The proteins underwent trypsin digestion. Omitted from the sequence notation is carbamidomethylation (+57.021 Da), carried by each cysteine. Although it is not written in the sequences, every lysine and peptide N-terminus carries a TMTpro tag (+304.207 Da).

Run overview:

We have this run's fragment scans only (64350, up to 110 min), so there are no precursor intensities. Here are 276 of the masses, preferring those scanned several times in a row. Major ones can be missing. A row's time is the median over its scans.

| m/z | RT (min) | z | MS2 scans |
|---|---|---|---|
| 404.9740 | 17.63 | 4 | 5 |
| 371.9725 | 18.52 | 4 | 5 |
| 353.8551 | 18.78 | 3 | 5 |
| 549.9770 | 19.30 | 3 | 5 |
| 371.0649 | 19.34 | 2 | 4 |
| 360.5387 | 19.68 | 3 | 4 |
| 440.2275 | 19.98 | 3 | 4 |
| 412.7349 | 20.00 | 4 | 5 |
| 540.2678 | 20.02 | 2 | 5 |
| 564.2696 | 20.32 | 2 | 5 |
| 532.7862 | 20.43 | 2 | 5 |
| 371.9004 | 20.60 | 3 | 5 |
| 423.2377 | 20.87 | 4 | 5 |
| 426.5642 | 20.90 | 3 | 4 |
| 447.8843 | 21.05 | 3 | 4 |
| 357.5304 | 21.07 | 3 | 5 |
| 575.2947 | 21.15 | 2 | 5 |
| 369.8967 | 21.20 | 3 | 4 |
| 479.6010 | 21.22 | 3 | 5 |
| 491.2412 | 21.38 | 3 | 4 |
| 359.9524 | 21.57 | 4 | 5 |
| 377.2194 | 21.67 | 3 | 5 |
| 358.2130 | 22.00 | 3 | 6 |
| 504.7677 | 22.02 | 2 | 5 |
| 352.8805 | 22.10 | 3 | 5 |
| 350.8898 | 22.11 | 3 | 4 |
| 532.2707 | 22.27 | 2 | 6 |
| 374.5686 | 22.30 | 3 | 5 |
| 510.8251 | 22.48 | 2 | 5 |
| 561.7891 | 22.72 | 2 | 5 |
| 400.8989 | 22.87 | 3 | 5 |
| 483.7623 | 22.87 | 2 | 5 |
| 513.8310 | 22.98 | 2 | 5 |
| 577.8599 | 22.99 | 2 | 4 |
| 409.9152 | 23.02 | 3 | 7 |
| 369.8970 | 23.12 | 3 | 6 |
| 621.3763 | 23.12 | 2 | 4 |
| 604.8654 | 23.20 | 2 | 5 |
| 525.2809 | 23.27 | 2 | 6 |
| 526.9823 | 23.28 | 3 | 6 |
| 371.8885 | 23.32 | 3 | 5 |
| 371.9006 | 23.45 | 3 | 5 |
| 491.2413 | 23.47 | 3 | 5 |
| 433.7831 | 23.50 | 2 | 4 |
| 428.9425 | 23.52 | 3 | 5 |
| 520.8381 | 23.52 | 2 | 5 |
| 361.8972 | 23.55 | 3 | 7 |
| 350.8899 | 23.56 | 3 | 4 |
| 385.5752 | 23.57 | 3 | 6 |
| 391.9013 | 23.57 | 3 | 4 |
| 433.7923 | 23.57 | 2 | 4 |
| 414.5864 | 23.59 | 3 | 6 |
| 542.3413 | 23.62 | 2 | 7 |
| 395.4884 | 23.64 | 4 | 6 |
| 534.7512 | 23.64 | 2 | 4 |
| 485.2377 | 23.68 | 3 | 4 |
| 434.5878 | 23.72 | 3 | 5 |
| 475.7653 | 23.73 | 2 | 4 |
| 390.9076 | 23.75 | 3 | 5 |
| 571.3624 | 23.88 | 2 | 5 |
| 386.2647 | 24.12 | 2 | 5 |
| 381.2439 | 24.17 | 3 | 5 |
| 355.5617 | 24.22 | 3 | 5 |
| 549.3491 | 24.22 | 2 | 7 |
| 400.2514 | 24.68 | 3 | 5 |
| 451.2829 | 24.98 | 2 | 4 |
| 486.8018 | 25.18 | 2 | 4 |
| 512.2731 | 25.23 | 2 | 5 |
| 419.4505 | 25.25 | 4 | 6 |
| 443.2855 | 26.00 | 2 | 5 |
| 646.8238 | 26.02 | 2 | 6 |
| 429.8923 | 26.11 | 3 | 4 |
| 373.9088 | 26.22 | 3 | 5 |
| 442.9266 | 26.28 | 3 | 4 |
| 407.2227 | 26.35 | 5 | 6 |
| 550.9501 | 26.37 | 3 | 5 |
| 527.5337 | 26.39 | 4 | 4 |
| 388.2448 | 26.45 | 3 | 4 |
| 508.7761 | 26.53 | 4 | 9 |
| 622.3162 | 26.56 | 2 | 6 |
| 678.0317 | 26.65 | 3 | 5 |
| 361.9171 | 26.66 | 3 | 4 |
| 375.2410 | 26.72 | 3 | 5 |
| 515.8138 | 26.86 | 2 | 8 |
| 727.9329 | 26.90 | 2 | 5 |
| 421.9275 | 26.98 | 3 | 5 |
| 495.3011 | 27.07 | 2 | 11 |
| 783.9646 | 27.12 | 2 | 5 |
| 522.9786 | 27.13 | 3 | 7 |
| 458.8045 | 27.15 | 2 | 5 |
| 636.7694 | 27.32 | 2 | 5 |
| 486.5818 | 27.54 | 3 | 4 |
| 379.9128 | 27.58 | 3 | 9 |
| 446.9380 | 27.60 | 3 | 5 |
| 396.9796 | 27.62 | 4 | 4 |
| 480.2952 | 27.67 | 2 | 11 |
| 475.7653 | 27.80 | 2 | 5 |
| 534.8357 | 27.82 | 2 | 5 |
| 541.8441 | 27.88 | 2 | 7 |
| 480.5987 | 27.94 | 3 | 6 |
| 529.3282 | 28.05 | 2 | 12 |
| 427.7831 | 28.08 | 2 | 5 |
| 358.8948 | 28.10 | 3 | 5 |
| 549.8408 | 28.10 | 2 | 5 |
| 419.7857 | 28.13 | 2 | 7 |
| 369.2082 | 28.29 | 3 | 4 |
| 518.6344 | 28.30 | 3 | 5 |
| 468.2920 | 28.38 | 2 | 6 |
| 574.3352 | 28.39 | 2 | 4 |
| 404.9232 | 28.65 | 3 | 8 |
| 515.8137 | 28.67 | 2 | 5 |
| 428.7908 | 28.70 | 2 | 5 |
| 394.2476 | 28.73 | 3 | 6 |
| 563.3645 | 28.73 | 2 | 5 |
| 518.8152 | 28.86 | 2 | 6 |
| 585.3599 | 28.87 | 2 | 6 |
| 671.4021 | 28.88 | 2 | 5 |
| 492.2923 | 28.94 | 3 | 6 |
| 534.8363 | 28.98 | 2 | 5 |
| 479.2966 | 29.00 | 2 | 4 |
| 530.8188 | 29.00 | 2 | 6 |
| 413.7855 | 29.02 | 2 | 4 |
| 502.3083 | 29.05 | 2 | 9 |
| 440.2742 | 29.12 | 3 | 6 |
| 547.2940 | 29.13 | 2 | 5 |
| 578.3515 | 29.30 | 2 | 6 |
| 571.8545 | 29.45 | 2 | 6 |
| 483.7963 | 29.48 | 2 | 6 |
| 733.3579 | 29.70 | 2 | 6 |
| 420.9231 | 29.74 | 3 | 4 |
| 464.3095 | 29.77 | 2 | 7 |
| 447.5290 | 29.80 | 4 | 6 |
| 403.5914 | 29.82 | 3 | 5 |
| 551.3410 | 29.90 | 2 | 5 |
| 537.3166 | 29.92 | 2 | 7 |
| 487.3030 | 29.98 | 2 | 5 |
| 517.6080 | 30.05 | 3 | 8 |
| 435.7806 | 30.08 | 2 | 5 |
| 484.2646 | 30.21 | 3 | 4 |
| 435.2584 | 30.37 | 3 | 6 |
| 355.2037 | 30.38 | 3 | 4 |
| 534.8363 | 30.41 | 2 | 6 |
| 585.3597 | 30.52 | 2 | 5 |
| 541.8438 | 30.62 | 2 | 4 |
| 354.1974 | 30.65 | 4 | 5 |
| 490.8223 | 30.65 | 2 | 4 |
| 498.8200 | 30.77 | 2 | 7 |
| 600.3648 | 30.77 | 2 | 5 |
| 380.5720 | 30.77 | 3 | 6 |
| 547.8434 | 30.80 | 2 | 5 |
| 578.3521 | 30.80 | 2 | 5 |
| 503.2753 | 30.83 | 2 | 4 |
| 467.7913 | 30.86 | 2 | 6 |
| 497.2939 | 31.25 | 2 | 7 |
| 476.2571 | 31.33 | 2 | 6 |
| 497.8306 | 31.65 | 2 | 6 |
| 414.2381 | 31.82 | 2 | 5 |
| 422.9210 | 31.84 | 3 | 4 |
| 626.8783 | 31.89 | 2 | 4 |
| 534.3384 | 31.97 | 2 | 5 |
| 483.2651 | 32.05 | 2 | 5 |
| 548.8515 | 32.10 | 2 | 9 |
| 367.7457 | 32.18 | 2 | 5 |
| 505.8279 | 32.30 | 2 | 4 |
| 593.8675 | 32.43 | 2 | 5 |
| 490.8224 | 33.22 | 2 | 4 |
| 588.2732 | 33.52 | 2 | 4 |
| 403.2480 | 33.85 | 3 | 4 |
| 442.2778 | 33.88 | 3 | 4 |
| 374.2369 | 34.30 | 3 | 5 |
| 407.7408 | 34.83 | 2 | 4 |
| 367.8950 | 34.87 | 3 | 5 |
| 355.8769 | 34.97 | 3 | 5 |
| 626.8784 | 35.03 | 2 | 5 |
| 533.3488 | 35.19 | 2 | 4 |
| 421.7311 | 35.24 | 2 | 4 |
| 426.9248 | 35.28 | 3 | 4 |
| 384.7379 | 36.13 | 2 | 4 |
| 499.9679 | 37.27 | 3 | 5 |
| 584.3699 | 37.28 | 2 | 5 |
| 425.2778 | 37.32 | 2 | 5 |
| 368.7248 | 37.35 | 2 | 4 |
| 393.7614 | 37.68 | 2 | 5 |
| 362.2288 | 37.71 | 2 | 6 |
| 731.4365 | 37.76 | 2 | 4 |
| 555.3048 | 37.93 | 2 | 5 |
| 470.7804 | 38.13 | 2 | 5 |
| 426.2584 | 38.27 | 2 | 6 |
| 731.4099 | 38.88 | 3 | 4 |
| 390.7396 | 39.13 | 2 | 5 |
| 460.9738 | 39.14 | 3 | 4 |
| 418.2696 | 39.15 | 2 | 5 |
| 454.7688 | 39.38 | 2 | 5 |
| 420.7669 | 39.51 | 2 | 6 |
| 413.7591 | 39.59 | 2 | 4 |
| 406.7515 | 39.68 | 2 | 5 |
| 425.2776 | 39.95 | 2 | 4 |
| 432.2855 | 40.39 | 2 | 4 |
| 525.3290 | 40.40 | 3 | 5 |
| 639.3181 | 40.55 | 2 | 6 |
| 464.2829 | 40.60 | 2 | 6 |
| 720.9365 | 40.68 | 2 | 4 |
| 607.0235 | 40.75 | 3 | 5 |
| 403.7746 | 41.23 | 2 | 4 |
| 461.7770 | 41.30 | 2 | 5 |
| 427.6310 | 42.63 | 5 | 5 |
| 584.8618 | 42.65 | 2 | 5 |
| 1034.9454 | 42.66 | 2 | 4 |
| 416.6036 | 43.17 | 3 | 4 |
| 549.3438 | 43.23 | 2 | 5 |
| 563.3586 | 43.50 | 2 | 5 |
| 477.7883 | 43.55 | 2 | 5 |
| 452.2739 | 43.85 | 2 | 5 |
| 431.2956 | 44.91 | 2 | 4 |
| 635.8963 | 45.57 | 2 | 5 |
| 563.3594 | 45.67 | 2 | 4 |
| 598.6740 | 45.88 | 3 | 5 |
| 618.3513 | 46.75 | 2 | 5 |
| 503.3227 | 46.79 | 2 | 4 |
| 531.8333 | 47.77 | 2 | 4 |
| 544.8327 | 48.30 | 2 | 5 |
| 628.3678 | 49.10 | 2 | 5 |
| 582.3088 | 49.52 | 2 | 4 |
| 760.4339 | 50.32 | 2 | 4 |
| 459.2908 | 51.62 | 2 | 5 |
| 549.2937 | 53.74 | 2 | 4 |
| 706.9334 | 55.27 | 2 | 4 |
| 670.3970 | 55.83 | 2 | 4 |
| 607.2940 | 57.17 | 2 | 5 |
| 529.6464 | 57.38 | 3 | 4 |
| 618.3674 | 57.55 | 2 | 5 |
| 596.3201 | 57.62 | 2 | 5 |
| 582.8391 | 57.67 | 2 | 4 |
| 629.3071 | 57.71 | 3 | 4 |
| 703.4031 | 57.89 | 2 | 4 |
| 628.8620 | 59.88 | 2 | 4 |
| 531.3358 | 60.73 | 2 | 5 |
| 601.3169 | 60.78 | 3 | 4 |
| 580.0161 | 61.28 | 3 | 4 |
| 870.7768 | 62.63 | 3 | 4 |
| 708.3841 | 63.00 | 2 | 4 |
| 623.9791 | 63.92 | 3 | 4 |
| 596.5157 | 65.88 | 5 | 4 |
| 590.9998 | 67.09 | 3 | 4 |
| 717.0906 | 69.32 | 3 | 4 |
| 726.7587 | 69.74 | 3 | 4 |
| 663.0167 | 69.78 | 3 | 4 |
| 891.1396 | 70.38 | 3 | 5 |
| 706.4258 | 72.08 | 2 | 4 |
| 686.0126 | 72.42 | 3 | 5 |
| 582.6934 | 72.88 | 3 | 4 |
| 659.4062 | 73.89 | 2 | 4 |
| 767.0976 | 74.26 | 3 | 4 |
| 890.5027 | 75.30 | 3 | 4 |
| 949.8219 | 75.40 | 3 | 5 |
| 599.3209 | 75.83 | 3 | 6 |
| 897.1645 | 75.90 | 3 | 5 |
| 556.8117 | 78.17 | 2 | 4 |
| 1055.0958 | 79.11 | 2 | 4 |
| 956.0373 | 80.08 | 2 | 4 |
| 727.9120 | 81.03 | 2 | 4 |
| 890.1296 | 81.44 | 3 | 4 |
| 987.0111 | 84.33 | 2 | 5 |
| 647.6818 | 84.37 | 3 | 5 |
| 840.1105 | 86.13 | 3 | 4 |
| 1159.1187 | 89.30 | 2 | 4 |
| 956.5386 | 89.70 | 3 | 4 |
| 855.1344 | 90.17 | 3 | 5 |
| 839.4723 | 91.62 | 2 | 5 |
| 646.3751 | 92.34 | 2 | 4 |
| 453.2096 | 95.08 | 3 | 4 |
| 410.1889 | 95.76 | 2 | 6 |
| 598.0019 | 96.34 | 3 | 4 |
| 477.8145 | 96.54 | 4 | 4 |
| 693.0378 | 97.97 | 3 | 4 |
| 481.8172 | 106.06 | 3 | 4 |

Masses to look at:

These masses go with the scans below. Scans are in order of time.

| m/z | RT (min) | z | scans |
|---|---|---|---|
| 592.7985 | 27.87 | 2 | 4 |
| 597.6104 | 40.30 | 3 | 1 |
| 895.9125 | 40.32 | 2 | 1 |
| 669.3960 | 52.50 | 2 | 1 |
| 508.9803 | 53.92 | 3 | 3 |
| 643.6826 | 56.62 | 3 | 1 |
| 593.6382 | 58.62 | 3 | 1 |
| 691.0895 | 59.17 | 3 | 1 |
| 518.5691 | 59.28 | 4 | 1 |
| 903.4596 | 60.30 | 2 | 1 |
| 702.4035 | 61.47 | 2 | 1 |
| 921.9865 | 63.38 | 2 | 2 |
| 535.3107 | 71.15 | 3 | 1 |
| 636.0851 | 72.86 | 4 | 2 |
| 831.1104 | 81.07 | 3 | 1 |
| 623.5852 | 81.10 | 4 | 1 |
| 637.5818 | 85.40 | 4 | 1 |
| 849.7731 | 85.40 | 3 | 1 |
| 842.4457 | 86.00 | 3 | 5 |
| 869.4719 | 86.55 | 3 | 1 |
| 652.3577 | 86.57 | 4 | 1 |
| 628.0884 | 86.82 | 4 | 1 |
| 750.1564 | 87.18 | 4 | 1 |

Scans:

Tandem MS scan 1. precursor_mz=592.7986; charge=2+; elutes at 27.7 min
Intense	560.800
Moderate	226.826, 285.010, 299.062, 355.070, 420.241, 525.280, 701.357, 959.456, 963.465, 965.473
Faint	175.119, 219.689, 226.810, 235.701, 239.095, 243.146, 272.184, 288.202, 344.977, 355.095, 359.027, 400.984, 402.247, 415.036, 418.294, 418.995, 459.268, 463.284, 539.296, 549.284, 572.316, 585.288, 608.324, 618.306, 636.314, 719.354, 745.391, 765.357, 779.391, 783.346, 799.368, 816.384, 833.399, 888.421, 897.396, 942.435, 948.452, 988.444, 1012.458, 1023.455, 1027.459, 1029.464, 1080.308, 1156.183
Best match: DESM[+15.9949]NIR
Estimated confidence: 90%
Fragment matches: 175.119 y1 | 288.202 y2 | 402.247 y3 | 765.357 y6 | 420.241 b1 | 549.284 b2 | 636.314 b3 | 783.346 b4 | 897.396 b5 | 572.316 y5-CH4SO | 701.357 y6-CH4SO | 618.306 b3-H2O | 719.354 b4-CH4SO | 833.399 b5-CH4SO | 608.324 a3 | 560.800 prec-CH4SO^2

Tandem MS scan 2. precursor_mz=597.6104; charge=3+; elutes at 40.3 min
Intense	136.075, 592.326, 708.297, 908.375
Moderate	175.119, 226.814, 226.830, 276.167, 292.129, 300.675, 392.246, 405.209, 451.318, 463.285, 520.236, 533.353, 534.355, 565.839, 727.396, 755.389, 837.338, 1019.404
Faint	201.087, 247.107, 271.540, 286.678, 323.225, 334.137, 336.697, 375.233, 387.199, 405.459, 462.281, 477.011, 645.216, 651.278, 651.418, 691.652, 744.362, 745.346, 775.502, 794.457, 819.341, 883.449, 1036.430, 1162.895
Best match: SAEYQAEGMDETR
Estimated confidence: 99%
Fragment matches: 175.119 y1 | 276.167 y2 | 405.209 y3 | 520.236 y4 | 651.278 y5 | 708.297 y6 | 837.338 y7 | 908.375 y8 | 1036.430 y9 | 392.246 b1 | 463.285 b2 | 592.326 b3 | 755.389 b4 | 883.449 b5 | 387.199 y3-H2O | 1019.404 y9-NH3 | 727.396 a4 | 201.087 int. AE | 292.129 int. YQ | 136.075 imm(Y)

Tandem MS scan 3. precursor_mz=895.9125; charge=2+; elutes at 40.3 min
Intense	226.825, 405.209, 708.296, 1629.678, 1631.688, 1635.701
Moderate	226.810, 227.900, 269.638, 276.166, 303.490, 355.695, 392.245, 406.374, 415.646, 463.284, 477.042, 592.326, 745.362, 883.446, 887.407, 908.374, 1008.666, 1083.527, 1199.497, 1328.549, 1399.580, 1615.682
Same neutral mass as scan 2, in a different charge state and at about the same time. Shared peaks include that scan's b1, b2, b3, b5, y2, y3, y6 and y8.
Best match: SAEYQAEGMDETR
Estimated confidence: 99%
Fragment matches: 276.166 y2 | 405.209 y3 | 708.296 y6 | 908.374 y8 | 1199.497 y10 | 1328.549 y11 | 1399.580 y12 | 392.245 b1 | 463.284 b2 | 592.326 b3 | 883.446 b5 | 1083.527 b7

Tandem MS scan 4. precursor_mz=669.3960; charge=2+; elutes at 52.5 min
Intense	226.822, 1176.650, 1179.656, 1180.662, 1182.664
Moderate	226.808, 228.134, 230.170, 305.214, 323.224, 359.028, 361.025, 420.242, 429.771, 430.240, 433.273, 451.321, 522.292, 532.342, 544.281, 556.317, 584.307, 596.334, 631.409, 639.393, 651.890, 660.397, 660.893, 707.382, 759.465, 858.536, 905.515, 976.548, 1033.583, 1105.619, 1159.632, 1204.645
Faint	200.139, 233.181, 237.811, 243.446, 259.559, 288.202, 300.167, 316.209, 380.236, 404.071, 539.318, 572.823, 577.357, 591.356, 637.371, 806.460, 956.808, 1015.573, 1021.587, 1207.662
Best match: GAVVQVYAAR
Estimated confidence: 99%
Fragment matches: 707.382 y6 | 806.460 y7 | 905.515 y8 | 976.548 y9 | 433.273 b2 | 532.342 b3 | 631.409 b4 | 759.465 b5 | 858.536 b6 | 1021.587 b7 | 300.167 y3-NH3 | 660.397 prec-H2O^2 | 660.893 prec-NH3^2 | 305.214 cleaved tag

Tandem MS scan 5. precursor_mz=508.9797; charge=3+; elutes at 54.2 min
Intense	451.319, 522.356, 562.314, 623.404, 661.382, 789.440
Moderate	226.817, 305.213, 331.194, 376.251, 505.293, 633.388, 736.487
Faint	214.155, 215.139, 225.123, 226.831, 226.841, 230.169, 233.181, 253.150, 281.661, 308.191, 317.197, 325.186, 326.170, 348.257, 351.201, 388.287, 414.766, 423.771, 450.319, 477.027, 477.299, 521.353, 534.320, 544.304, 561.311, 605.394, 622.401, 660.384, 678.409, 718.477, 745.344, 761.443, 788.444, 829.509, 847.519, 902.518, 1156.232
Best match: AQ[+0.9840]GVQLTAK
Estimated confidence: 99%
Fragment matches: 451.319 y1 | 522.356 y2 | 623.404 y3 | 736.487 y4 | 376.251 b1 | 505.293 b2 | 562.314 b3 | 661.382 b4 | 789.440 b5 | 902.518 b6 | 605.394 y3-H2O | 718.477 y4-H2O | 847.519 y5-NH3 | 423.771 y5-H2O^2 | 544.304 b3-H2O | 348.257 a1 | 477.299 a2 | 534.320 a3 | 633.388 a4 | 761.443 a5 | 215.139 int. LT | 305.213 cleaved tag

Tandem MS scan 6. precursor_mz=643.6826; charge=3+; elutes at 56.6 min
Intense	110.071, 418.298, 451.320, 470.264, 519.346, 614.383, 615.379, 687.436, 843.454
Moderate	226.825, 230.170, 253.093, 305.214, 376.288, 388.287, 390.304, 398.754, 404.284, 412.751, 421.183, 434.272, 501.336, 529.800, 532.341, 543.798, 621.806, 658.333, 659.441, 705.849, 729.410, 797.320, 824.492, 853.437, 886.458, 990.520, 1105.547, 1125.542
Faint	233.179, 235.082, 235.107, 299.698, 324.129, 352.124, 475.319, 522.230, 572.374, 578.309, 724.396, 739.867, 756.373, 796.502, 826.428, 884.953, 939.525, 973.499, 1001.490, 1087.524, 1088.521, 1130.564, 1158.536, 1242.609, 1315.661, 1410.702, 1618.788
Best match: ITPAHDFNDYK
Estimated confidence: 99%
Fragment matches: 451.320 y1 | 614.383 y2 | 729.410 y3 | 843.454 y4 | 990.520 y5 | 1105.547 y6 | 1242.609 y7 | 621.806 y7^2 | 1410.702 y9 | 705.849 y9^2 | 756.373 y10^2 | 418.298 b1 | 519.346 b2 | 687.436 b4 | 824.492 b5 | 412.751 b5^2 | 939.525 b6 | 470.264 b6^2 | 543.798 b7^2 | 1315.661 b9 | 658.333 b9^2 | 739.867 b10^2 | 826.428 y4-NH3 | 973.499 y5-NH3 | 1088.521 y6-NH3 | 501.336 b2-H2O | 390.304 a1 | 659.441 a4 | 796.502 a5 | 253.093 int. HD | 324.129 int. AHD | 421.183 int. PAHD | 110.071 imm(H) | 305.214 cleaved tag

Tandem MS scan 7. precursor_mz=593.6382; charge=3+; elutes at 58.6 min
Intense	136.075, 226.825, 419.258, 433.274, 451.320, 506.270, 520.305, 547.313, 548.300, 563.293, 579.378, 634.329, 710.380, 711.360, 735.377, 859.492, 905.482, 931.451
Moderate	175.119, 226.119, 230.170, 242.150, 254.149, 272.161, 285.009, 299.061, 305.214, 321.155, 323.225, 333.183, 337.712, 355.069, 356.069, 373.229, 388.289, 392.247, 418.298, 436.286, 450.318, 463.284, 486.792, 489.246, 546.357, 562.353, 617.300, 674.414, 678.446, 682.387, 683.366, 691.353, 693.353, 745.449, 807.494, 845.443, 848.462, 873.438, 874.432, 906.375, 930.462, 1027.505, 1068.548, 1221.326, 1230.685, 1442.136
Best match: NQ[+0.9840]YYGITAGPAYR
Estimated confidence: 95%
Fragment matches: 175.119 y1 | 506.270 y4 | 563.293 y5 | 634.329 y6 | 735.377 y7 | 848.462 y8 | 905.482 y9 | 1068.548 y10 | 419.258 b1 | 548.300 b2 | 711.360 b3 | 874.432 b4 | 931.451 b5 | 321.155 y2-NH3 | 489.246 y4-NH3 | 617.300 y6-NH3 | 693.353 b3-H2O | 1027.505 b6-NH3 | 520.305 a2 | 683.366 a3 | 226.119 int. AGP | 254.149 int. GIT-H2O | 272.161 int. GIT | 136.075 imm(Y) | 305.214 cleaved tag

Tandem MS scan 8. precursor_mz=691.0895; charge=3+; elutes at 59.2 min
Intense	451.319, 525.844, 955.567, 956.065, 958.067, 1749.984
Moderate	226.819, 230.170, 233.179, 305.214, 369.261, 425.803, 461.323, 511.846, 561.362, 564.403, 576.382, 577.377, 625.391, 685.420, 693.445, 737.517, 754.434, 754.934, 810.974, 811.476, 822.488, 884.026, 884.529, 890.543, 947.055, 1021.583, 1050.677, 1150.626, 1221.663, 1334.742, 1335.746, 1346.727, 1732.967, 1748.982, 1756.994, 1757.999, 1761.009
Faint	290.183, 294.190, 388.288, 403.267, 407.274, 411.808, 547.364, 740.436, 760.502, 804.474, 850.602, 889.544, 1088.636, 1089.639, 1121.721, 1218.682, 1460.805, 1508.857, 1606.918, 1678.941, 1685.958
Best match: KLAEAQEELK
Estimated confidence: 99%
Fragment matches: 451.319 y1 | 564.403 y2 | 693.445 y3 | 822.488 y4 | 1021.583 y6 | 1150.626 y7 | 1221.663 y8 | 1334.742 y9 | 737.517 b1 | 369.261 b1^2 | 850.602 b2 | 425.803 b2^2 | 461.323 b3^2 | 1050.677 b4 | 525.844 b4^2 | 1121.721 b5 | 561.362 b5^2 | 625.391 b6^2 | 754.434 b8^2 | 810.974 b9^2 | 804.474 y4-H2O | 685.420 prec-NH3^3 | 305.214 cleaved tag | 754.934 b8^2 13C | 811.476 b9^2 13C | 1335.746 y9 13C

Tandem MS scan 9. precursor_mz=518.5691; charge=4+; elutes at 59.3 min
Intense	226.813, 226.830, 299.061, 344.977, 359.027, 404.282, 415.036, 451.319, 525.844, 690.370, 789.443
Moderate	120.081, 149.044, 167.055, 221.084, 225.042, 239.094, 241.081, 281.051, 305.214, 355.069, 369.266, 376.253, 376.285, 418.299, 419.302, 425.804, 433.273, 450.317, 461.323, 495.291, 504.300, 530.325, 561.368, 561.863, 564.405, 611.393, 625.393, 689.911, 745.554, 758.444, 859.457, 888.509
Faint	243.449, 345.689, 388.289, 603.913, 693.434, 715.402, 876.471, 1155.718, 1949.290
Same neutral mass as scan 8, at another charge and at about the same time. The peaks in common include that scan's b1^2, b2^2, b3^2, b4^2, b5^2, b6^2, y1 and y2.
Best match: KLAEAQEELK
Estimated confidence: 99%
Fragment matches: 451.319 y1 | 564.405 y2 | 369.266 b1^2 | 425.804 b2^2 | 461.323 b3^2 | 525.844 b4^2 | 561.368 b5^2 | 625.393 b6^2 | 689.911 b7^2 | 305.214 cleaved tag

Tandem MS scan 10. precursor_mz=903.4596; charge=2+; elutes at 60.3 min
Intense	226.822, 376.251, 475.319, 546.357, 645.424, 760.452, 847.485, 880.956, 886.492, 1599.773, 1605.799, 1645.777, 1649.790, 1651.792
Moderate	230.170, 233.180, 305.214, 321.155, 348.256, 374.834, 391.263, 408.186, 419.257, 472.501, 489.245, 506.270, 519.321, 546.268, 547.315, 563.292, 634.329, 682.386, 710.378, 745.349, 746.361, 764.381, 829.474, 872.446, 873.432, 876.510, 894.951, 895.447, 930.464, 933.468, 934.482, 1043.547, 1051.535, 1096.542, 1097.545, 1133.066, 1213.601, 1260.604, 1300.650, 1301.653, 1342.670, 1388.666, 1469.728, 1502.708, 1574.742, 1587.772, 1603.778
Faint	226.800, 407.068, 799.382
Compared with scan 7, this peptide measures about 27.01 Da heavier. Recurring here: that scan's b1, y4, y5 and y6.
Best match: NQYYGIT[+27.9949]AGPAYR
Estimated confidence: 90%
Fragment matches: 506.270 y4 | 563.292 y5 | 634.329 y6 | 933.468 y9 | 1096.542 y10 | 419.257 b1 | 547.315 b2 | 710.378 b3 | 873.432 b4 | 930.464 b5 | 1043.547 b6 | 1300.650 b9 | 321.155 y2-NH3 | 489.245 y4-NH3 | 546.268 y5-NH3 | 391.263 a1 | 519.321 a2 | 682.386 a3 | 894.951 prec-NH3^2 | 305.214 cleaved tag | 895.447 prec-NH3^2 13C

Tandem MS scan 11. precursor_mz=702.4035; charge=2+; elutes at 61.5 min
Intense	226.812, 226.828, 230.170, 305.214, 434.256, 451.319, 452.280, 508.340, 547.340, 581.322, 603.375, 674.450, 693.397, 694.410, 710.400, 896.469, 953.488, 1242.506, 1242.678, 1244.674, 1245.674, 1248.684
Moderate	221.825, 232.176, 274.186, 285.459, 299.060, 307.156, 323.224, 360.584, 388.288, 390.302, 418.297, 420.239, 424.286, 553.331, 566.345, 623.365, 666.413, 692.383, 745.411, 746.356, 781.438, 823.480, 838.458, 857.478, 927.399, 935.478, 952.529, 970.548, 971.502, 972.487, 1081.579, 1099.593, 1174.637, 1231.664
Best match: FEISDGK
Estimated confidence: 99%
Fragment matches: 451.319 y1 | 508.340 y2 | 623.365 y3 | 710.400 y4 | 823.480 y5 | 952.529 y6 | 452.280 b1 | 581.322 b2 | 694.410 b3 | 781.438 b4 | 896.469 b5 | 953.488 b6 | 692.383 y4-H2O | 935.478 b6-H2O | 424.286 a1 | 553.331 a2 | 666.413 a3 | 693.397 prec-H2O^2 | 305.214 cleaved tag

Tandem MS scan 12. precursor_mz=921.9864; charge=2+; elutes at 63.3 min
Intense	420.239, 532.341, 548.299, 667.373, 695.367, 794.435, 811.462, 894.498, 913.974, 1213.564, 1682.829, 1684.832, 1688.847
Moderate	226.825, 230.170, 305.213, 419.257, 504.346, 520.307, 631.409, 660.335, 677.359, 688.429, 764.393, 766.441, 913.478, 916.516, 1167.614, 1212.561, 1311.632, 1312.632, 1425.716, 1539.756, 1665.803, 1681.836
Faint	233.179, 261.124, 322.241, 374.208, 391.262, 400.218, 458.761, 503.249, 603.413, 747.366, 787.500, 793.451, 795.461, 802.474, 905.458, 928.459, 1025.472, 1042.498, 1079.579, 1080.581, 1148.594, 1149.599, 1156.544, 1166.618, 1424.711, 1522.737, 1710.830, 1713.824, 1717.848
Best match: NLVGNNYSPYLER
Estimated confidence: 99%
Fragment matches: 677.359 y5 | 764.393 y6 | 1212.561 y10 | 1311.632 y11 | 1424.711 y12 | 419.257 b1 | 532.341 b2 | 631.409 b3 | 688.429 b4 | 802.474 b5 | 916.516 b6 | 1079.579 b7 | 1166.618 b8 | 400.218 y3-NH3 | 660.335 y5-NH3 | 747.366 y6-NH3 | 1148.594 b8-H2O | 391.262 a1 | 504.346 a2 | 603.413 a3 | 913.478 prec-NH3^2 | 305.213 cleaved tag | 1149.599 b8-H2O 13C

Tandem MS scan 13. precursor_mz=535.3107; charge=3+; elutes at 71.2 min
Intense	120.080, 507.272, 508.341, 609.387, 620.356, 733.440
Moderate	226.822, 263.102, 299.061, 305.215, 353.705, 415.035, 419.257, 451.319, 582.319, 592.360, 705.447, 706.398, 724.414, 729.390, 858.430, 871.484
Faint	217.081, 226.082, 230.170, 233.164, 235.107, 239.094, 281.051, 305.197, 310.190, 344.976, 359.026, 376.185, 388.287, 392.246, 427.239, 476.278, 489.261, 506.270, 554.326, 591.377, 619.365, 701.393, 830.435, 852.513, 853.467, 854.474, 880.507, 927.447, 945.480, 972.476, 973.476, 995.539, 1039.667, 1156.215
Best match: SDILFDTGK
Estimated confidence: 99%
Fragment matches: 451.319 y1 | 508.341 y2 | 609.387 y3 | 305.197 y3^2 | 724.414 y4 | 871.484 y5 | 392.246 b1 | 507.272 b2 | 620.356 b3 | 733.440 b4 | 880.507 b5 | 995.539 b6 | 591.377 y3-H2O | 706.398 y4-H2O | 353.705 y4-H2O^2 | 853.467 y5-H2O | 427.239 y5-H2O^2 | 489.261 b2-H2O | 592.360 a3 | 705.447 a4 | 852.513 a5 | 217.081 int. DT | 235.107 int. FD-CO | 263.102 int. FD | 376.185 int. LFD | 120.080 imm(F) | 305.215 cleaved tag | 854.474 y5-H2O 13C

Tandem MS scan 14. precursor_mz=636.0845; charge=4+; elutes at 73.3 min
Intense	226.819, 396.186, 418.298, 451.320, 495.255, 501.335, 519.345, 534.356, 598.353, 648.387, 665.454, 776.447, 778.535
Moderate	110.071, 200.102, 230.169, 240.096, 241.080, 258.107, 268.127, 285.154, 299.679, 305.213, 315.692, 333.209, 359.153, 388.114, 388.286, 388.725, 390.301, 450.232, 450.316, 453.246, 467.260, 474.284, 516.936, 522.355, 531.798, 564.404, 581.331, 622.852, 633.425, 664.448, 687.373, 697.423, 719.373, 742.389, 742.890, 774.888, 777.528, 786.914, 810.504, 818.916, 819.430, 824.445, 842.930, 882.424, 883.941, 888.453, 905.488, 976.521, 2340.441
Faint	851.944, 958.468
Best match: ITEQEAQEM[+15.9949]VDHLVM[+15.9949]K
Estimated confidence: 99%
Fragment matches: 451.320 y1 | 598.353 y2 | 299.679 y2^2 | 697.423 y3 | 810.504 y4 | 474.284 y5^2 | 531.798 y6^2 | 581.331 y7^2 | 719.373 y9^2 | 818.916 y11^2 | 418.298 b1 | 519.345 b2 | 648.387 b3 | 776.447 b4 | 905.488 b5 | 976.521 b6 | 534.356 y2-CH4SO | 633.425 y3-CH4SO | 687.373 y9-CH4SO^2 | 774.888 y10-NH3^2 | 786.914 y11-CH4SO^2 | 501.335 b2-H2O | 888.453 b5-NH3 | 390.301 a1 | 200.102 int. AQ | 240.096 int. EQ-H2O | 258.107 int. EQ | 359.153 int. TEQ | 110.071 imm(H) | 305.213 cleaved tag

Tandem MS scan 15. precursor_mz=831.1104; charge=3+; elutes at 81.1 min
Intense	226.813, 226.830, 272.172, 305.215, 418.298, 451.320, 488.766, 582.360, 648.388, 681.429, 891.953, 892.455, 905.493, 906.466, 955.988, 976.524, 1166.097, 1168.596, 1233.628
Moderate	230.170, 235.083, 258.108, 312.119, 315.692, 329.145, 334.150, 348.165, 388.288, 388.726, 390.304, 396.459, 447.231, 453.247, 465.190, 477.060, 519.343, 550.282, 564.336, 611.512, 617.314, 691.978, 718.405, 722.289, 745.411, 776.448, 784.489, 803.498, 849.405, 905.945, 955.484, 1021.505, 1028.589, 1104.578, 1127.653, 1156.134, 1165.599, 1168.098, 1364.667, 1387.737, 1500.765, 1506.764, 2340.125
Against scan 14, the neutral mass is about 50.00 Da lighter. Shared peaks include that scan's b1, b2, b3, b4, b5, b6 and y1.
Best match: ITEQEAQEMVD[-18.0106]HLVMK
Estimated confidence: 90%
Fragment matches: 451.320 y1 | 582.360 y2 | 681.429 y3 | 1028.589 y6 | 1127.653 y7 | 564.336 y7^2 | 1387.737 y9 | 418.298 b1 | 519.343 b2 | 648.388 b3 | 776.448 b4 | 905.493 b5 | 976.524 b6 | 1104.578 b7 | 1233.628 b8 | 1364.667 b9 | 849.405 b12^2 | 905.945 b13^2 | 955.484 b14^2 | 390.304 a1 | 235.083 int. D[-18.0106]H | 258.108 int. EQ | 329.145 int. QEA | 334.150 int. VD[-18.0106]H | 348.165 int. D[-18.0106]HL | 447.231 int. VD[-18.0106]HL | 465.190 int. MVD[-18.0106]H | 305.215 cleaved tag | 955.988 b14^2 13C

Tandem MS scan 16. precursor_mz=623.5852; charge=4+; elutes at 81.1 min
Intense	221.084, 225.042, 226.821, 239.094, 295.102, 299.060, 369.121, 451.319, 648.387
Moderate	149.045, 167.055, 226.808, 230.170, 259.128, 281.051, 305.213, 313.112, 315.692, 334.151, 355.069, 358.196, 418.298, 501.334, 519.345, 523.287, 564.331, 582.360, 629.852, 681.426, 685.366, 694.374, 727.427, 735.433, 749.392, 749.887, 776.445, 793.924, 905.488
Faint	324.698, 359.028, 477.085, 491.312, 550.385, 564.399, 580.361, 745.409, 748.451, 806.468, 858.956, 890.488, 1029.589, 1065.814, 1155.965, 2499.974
Same neutral mass as scan 15, at another charge and at about the same time. Shared peaks include scan 15's b2, b3, b4, b5, y1, y2, y3 and y7^2.
Best match: ITEQEAQEMVD[-18.0106]HLVMK
Estimated confidence: 85%
Could also be: anything else - 15%
Fragment matches: 451.319 y1 | 582.360 y2 | 681.426 y3 | 564.331 y7^2 | 629.852 y8^2 | 694.374 y9^2 | 793.924 y11^2 | 418.298 b1 | 519.345 b2 | 648.387 b3 | 776.445 b4 | 905.488 b5 | 685.366 y9-H2O^2 | 749.392 y10-H2O^2 | 749.887 y10-NH3^2 | 501.334 b2-H2O | 748.451 a4 | 334.151 int. VD[-18.0106]H | 305.213 cleaved tag

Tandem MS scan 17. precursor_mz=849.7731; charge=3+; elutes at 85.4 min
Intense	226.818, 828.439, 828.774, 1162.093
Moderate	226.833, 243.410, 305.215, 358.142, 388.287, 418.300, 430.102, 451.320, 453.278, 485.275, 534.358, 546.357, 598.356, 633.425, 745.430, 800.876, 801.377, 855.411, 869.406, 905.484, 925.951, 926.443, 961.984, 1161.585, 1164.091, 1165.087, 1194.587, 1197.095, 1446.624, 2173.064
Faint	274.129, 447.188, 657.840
Best match: ITEQEAQEMVDHLVM[+15.9949]K with a sodium ion in place of a proton (+21.982 Da) (unlocalised)
Estimated confidence: 40%
Could also be: anything else - 60%
Fragment matches: 451.320 y1 | 598.356 y2 | 657.840 y8^2 | 418.300 b1 | 905.484 b5 | 869.406 b12^2 | 925.951 b13^2 | 534.358 y2-CH4SO | 633.425 y3-CH4SO | 828.439 prec-CH4SO^3 | 305.215 cleaved tag | 828.774 prec-CH4SO^3 13C

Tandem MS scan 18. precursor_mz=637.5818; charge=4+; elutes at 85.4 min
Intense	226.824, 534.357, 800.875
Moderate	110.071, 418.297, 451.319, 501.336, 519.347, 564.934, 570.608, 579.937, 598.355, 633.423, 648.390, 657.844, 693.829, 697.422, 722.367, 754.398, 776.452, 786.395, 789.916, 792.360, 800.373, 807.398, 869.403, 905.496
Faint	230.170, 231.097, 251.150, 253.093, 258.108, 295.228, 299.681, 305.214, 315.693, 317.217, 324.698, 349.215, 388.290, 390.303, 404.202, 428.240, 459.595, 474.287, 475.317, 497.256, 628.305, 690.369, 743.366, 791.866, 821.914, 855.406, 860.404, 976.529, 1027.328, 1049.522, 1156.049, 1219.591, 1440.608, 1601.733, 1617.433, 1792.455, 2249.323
Against scan 14, the neutral mass is about 5.99 Da heavier. Shared peaks include scan 14's b4, b5, b6, y1, y2, y2^2, y3 and y5^2. Moved by the same mass, divided by the ion's charge: scan 14's y9^2 to 722.367, y11^2 to 821.914.
Best match: ITEQEAQEMVDHLVM[+15.9949]K and a sodium ion in place of a proton (+21.982 Da), position not fixed by the fragments
Estimated confidence: 90%
Fragment matches: 451.319 y1 | 598.355 y2 | 299.681 y2^2 | 697.422 y3 | 349.215 y3^2 | 474.287 y5^2 | 722.367 y9^2 | 786.395 y10^2 | 821.914 y11^2 | 418.297 b1 | 519.347 b2 | 648.390 b3 | 776.452 b4 | 905.496 b5 | 976.529 b6 | 869.403 b12^2 | 534.357 y2-CH4SO | 633.423 y3-CH4SO | 317.217 y3-CH4SO^2 | 690.369 y9-CH4SO^2 | 754.398 y10-CH4SO^2 | 789.916 y11-CH4SO^2 | 501.336 b2-H2O | 860.404 b12-H2O^2 | 390.303 a1 | 497.256 int. HLVM[+15.9949] | 110.071 imm(H) | 305.214 cleaved tag

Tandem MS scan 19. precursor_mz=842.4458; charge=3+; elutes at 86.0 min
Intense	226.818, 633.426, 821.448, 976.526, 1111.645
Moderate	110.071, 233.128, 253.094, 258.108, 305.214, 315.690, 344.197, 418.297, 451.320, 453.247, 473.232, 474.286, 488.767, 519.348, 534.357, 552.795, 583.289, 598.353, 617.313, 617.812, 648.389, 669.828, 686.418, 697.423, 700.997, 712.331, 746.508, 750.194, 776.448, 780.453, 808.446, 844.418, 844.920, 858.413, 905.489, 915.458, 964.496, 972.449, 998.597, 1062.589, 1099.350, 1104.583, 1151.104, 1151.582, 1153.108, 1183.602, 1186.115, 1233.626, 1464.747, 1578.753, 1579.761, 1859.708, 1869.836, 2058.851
Compared with scan 14, this peptide measures about 15.99 Da lighter. The peaks in common include that scan's b3, b4, b5, b6, y1, y2, y3 and y5^2.
Best match: ITEQEAQEMVDHLVM[+15.9949]K
Estimated confidence: 99%
Fragment matches: 451.320 y1 | 598.353 y2 | 697.423 y3 | 474.286 y5^2 | 1062.589 y6 | 418.297 b1 | 519.348 b2 | 648.389 b3 | 776.448 b4 | 905.489 b5 | 976.526 b6 | 1104.583 b7 | 1233.626 b8 | 1578.753 b11 | 858.413 b12^2 | 964.496 b14^2 | 534.357 y2-CH4SO | 633.426 y3-CH4SO | 746.508 y4-CH4SO | 998.597 y6-CH4SO | 110.071 imm(H) | 305.214 cleaved tag

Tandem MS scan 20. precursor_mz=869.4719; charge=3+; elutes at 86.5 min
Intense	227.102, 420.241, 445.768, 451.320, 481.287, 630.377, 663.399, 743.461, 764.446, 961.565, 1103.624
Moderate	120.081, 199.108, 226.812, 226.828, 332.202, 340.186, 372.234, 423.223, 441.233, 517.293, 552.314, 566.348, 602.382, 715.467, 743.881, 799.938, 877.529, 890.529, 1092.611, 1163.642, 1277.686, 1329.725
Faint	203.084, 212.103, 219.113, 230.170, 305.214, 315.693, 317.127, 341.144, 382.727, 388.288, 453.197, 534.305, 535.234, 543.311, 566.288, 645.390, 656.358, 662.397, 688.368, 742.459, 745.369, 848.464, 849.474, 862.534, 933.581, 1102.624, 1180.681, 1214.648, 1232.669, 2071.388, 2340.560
Best match: DPIIFAMANPEPEITPDK
Estimated confidence: 99%
Fragment matches: 451.320 y1 | 566.348 y2 | 663.399 y3 | 332.202 y3^2 | 764.446 y4 | 382.727 y4^2 | 877.529 y5 | 1103.624 y7 | 552.314 y7^2 | 1232.669 y8 | 1329.725 y9 | 420.241 b1 | 517.293 b2 | 630.377 b3 | 743.461 b4 | 890.529 b5 | 961.565 b6 | 1092.611 b7 | 1163.642 b8 | 1277.686 b9 | 645.390 y3-H2O | 543.311 y7-H2O^2 | 1214.648 y8-H2O | 656.358 y9-H2O^2 | 602.382 a3 | 715.467 a4 | 862.534 a5 | 199.108 int. TP | 203.084 int. AM | 212.103 int. NP | 219.113 int. FA | 227.102 int. PE | 317.127 int. MAN | 340.186 int. PEI | 341.144 int. NPE | 441.233 int. PEIT | 453.197 int. PEPE | 120.081 imm(F) | 305.214 cleaved tag

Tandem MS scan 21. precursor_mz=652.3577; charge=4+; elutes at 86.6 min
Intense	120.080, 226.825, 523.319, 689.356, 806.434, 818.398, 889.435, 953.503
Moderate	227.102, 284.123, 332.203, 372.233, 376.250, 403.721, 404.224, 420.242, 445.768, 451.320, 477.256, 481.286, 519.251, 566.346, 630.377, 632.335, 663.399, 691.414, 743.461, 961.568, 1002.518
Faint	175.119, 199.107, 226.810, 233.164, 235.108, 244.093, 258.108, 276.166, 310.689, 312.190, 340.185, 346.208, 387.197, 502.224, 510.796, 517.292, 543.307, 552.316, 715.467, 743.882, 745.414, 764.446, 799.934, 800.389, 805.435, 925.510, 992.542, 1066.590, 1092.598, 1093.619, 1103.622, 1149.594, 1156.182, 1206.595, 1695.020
The same neutral mass as scan 20, in a different charge state and at about the same time. Recurring here: that scan's b7, y1, y2, y3, y3^2, y4, y7 and y7^2.
Best match: DPIIFAMANPEPEITPDK
Estimated confidence: 99%
Fragment matches: 451.320 y1 | 566.346 y2 | 663.399 y3 | 332.203 y3^2 | 764.446 y4 | 1103.622 y7 | 552.316 y7^2 | 420.242 b1 | 517.292 b2 | 630.377 b3 | 743.461 b4 | 961.568 b6 | 1092.598 b7 | 543.307 y7-H2O^2 | 715.467 a4 | 312.190 int. ITP | 340.185 int. PEI | 120.080 imm(F)
Probably mixed in: AFPADFIAEGLDQTR/3 at m/z 652.34, with 175.119 y1 | 276.166 y2 | 404.224 y3 | 519.251 y4 | 523.319 b2 | 632.335 y5 | 689.356 y6 | 806.434 b5 | 818.398 y7 | 889.435 y8 | 953.503 b6 | 1002.518 y9 | 1066.590 b7 | 1149.594 y10

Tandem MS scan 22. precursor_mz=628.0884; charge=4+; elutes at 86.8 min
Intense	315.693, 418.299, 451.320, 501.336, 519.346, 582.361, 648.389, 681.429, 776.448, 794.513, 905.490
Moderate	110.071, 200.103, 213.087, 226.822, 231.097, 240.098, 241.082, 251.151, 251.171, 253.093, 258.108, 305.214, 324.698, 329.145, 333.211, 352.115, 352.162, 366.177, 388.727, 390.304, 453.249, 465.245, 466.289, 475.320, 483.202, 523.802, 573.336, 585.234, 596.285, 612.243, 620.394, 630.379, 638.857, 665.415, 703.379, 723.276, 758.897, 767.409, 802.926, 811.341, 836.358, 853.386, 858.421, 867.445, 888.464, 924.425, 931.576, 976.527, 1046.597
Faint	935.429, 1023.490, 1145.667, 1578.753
Relative to scan 19, the neutral mass is about 15.99 Da lighter. The peaks in common include that scan's b2, b3, b4, b5, b6, b11, b12^2 and y1. Moved by the same mass, divided by the ion's charge: scan 19's y2 to 582.361, y3 to 681.429, y5^2 to 466.289, y6 to 1046.597.
Best match: ITEQEAQEMVDHLVMK
Estimated confidence: 99%
Fragment matches: 451.320 y1 | 582.361 y2 | 681.429 y3 | 794.513 y4 | 931.576 y5 | 466.289 y5^2 | 1046.597 y6 | 523.802 y6^2 | 1145.667 y7 | 573.336 y7^2 | 638.857 y8^2 | 703.379 y9^2 | 767.409 y10^2 | 802.926 y11^2 | 867.445 y12^2 | 418.299 b1 | 519.346 b2 | 648.389 b3 | 776.448 b4 | 905.490 b5 | 976.527 b6 | 1578.753 b11 | 858.421 b12^2 | 758.897 y10-NH3^2 | 501.336 b2-H2O | 630.379 b3-H2O | 888.464 b5-NH3 | 390.304 a1 | 620.394 a3 | 200.103 int. AQ | 213.087 int. TE-H2O | 231.097 int. TE | 240.098 int. EQ-H2O | 251.151 int. HL | 253.093 int. DH | 258.108 int. EQ | 329.145 int. QEA | 352.162 int. VDH | 366.177 int. DHL | 465.245 int. VDHL | 483.202 int. MVDH | 110.071 imm(H) | 305.214 cleaved tag

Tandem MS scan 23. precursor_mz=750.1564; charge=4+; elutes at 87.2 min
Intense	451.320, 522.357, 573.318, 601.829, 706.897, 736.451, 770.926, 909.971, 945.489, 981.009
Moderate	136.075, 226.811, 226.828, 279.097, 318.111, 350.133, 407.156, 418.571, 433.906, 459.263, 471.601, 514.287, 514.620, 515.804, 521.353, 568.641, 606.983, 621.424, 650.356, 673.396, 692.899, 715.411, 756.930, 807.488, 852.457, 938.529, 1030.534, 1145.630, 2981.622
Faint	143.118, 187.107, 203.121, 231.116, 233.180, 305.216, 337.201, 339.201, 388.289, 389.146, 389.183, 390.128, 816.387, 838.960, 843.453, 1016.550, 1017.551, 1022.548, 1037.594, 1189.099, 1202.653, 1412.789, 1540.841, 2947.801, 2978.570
Best match: RPDLMIDGPLQYDAAVMADVAK
Estimated confidence: 99%
Fragment matches: 451.320 y1 | 522.357 y2 | 621.424 y3 | 736.451 y4 | 807.488 y5 | 938.529 y6 | 1037.594 y7 | 673.396 b3 | 337.201 b3^2 | 459.263 b5^2 | 515.804 b6^2 | 1145.630 b7 | 573.318 b7^2 | 1202.653 b8 | 601.829 b8^2 | 650.356 b9^2 | 1412.789 b10 | 706.897 b10^2 | 1540.841 b11 | 770.926 b11^2 | 852.457 b12^2 | 909.971 b13^2 | 945.489 b14^2 | 981.009 b15^2 | 1030.534 b16^2 | 1189.099 b19^2 | 843.453 b12-H2O^2 | 203.121 int. VM-CO | 231.116 int. VM | 279.097 int. YD | 318.111 int. MAD | 339.201 int. PLQ | 350.133 int. YDA | 407.156 int. QYD | 136.075 imm(Y) | 305.216 cleaved tag

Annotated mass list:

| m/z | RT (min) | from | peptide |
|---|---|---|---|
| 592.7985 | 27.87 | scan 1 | DESM[+15.9949]NIR |
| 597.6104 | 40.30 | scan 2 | SAEYQAEGMDETR |
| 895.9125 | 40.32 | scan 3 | SAEYQAEGMDETR |
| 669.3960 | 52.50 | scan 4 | GAVVQVYAAR |
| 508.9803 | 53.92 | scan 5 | AQ[+0.9840]GVQLTAK |
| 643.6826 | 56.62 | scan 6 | ITPAHDFNDYK |
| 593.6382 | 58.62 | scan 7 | NQ[+0.9840]YYGITAGPAYR |
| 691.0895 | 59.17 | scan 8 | KLAEAQEELK |
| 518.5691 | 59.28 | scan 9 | KLAEAQEELK |
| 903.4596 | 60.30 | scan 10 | NQYYGIT[+27.9949]AGPAYR |
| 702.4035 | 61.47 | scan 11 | FEISDGK |
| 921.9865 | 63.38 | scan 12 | NLVGNNYSPYLER |
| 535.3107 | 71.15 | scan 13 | SDILFDTGK |
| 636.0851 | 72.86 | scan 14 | ITEQEAQEM[+15.9949]VDHLVM[+15.9949]K |
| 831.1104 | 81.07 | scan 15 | ITEQEAQEMVD[-18.0106]HLVMK |
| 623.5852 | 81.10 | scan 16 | ITEQEAQEMVD[-18.0106]HLVMK |
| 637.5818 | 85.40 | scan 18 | ITEQEAQEMVDHLVM[+15.9949]K with a sodium ion in place of a proton (+21.982 Da) (unlocalised) |
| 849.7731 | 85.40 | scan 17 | ITEQEAQEMVDHLVM[+15.9949]K with a sodium ion in place of a proton (+21.982 Da); the site is not settled (only a guess) |
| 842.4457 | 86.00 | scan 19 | ITEQEAQEMVDHLVM[+15.9949]K |
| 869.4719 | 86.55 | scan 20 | DPIIFAMANPEPEITPDK |
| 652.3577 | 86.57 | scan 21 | DPIIFAMANPEPEITPDK |
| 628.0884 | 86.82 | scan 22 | ITEQEAQEMVDHLVMK |
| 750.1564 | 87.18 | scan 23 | RPDLMIDGPLQYDAAVMADVAK |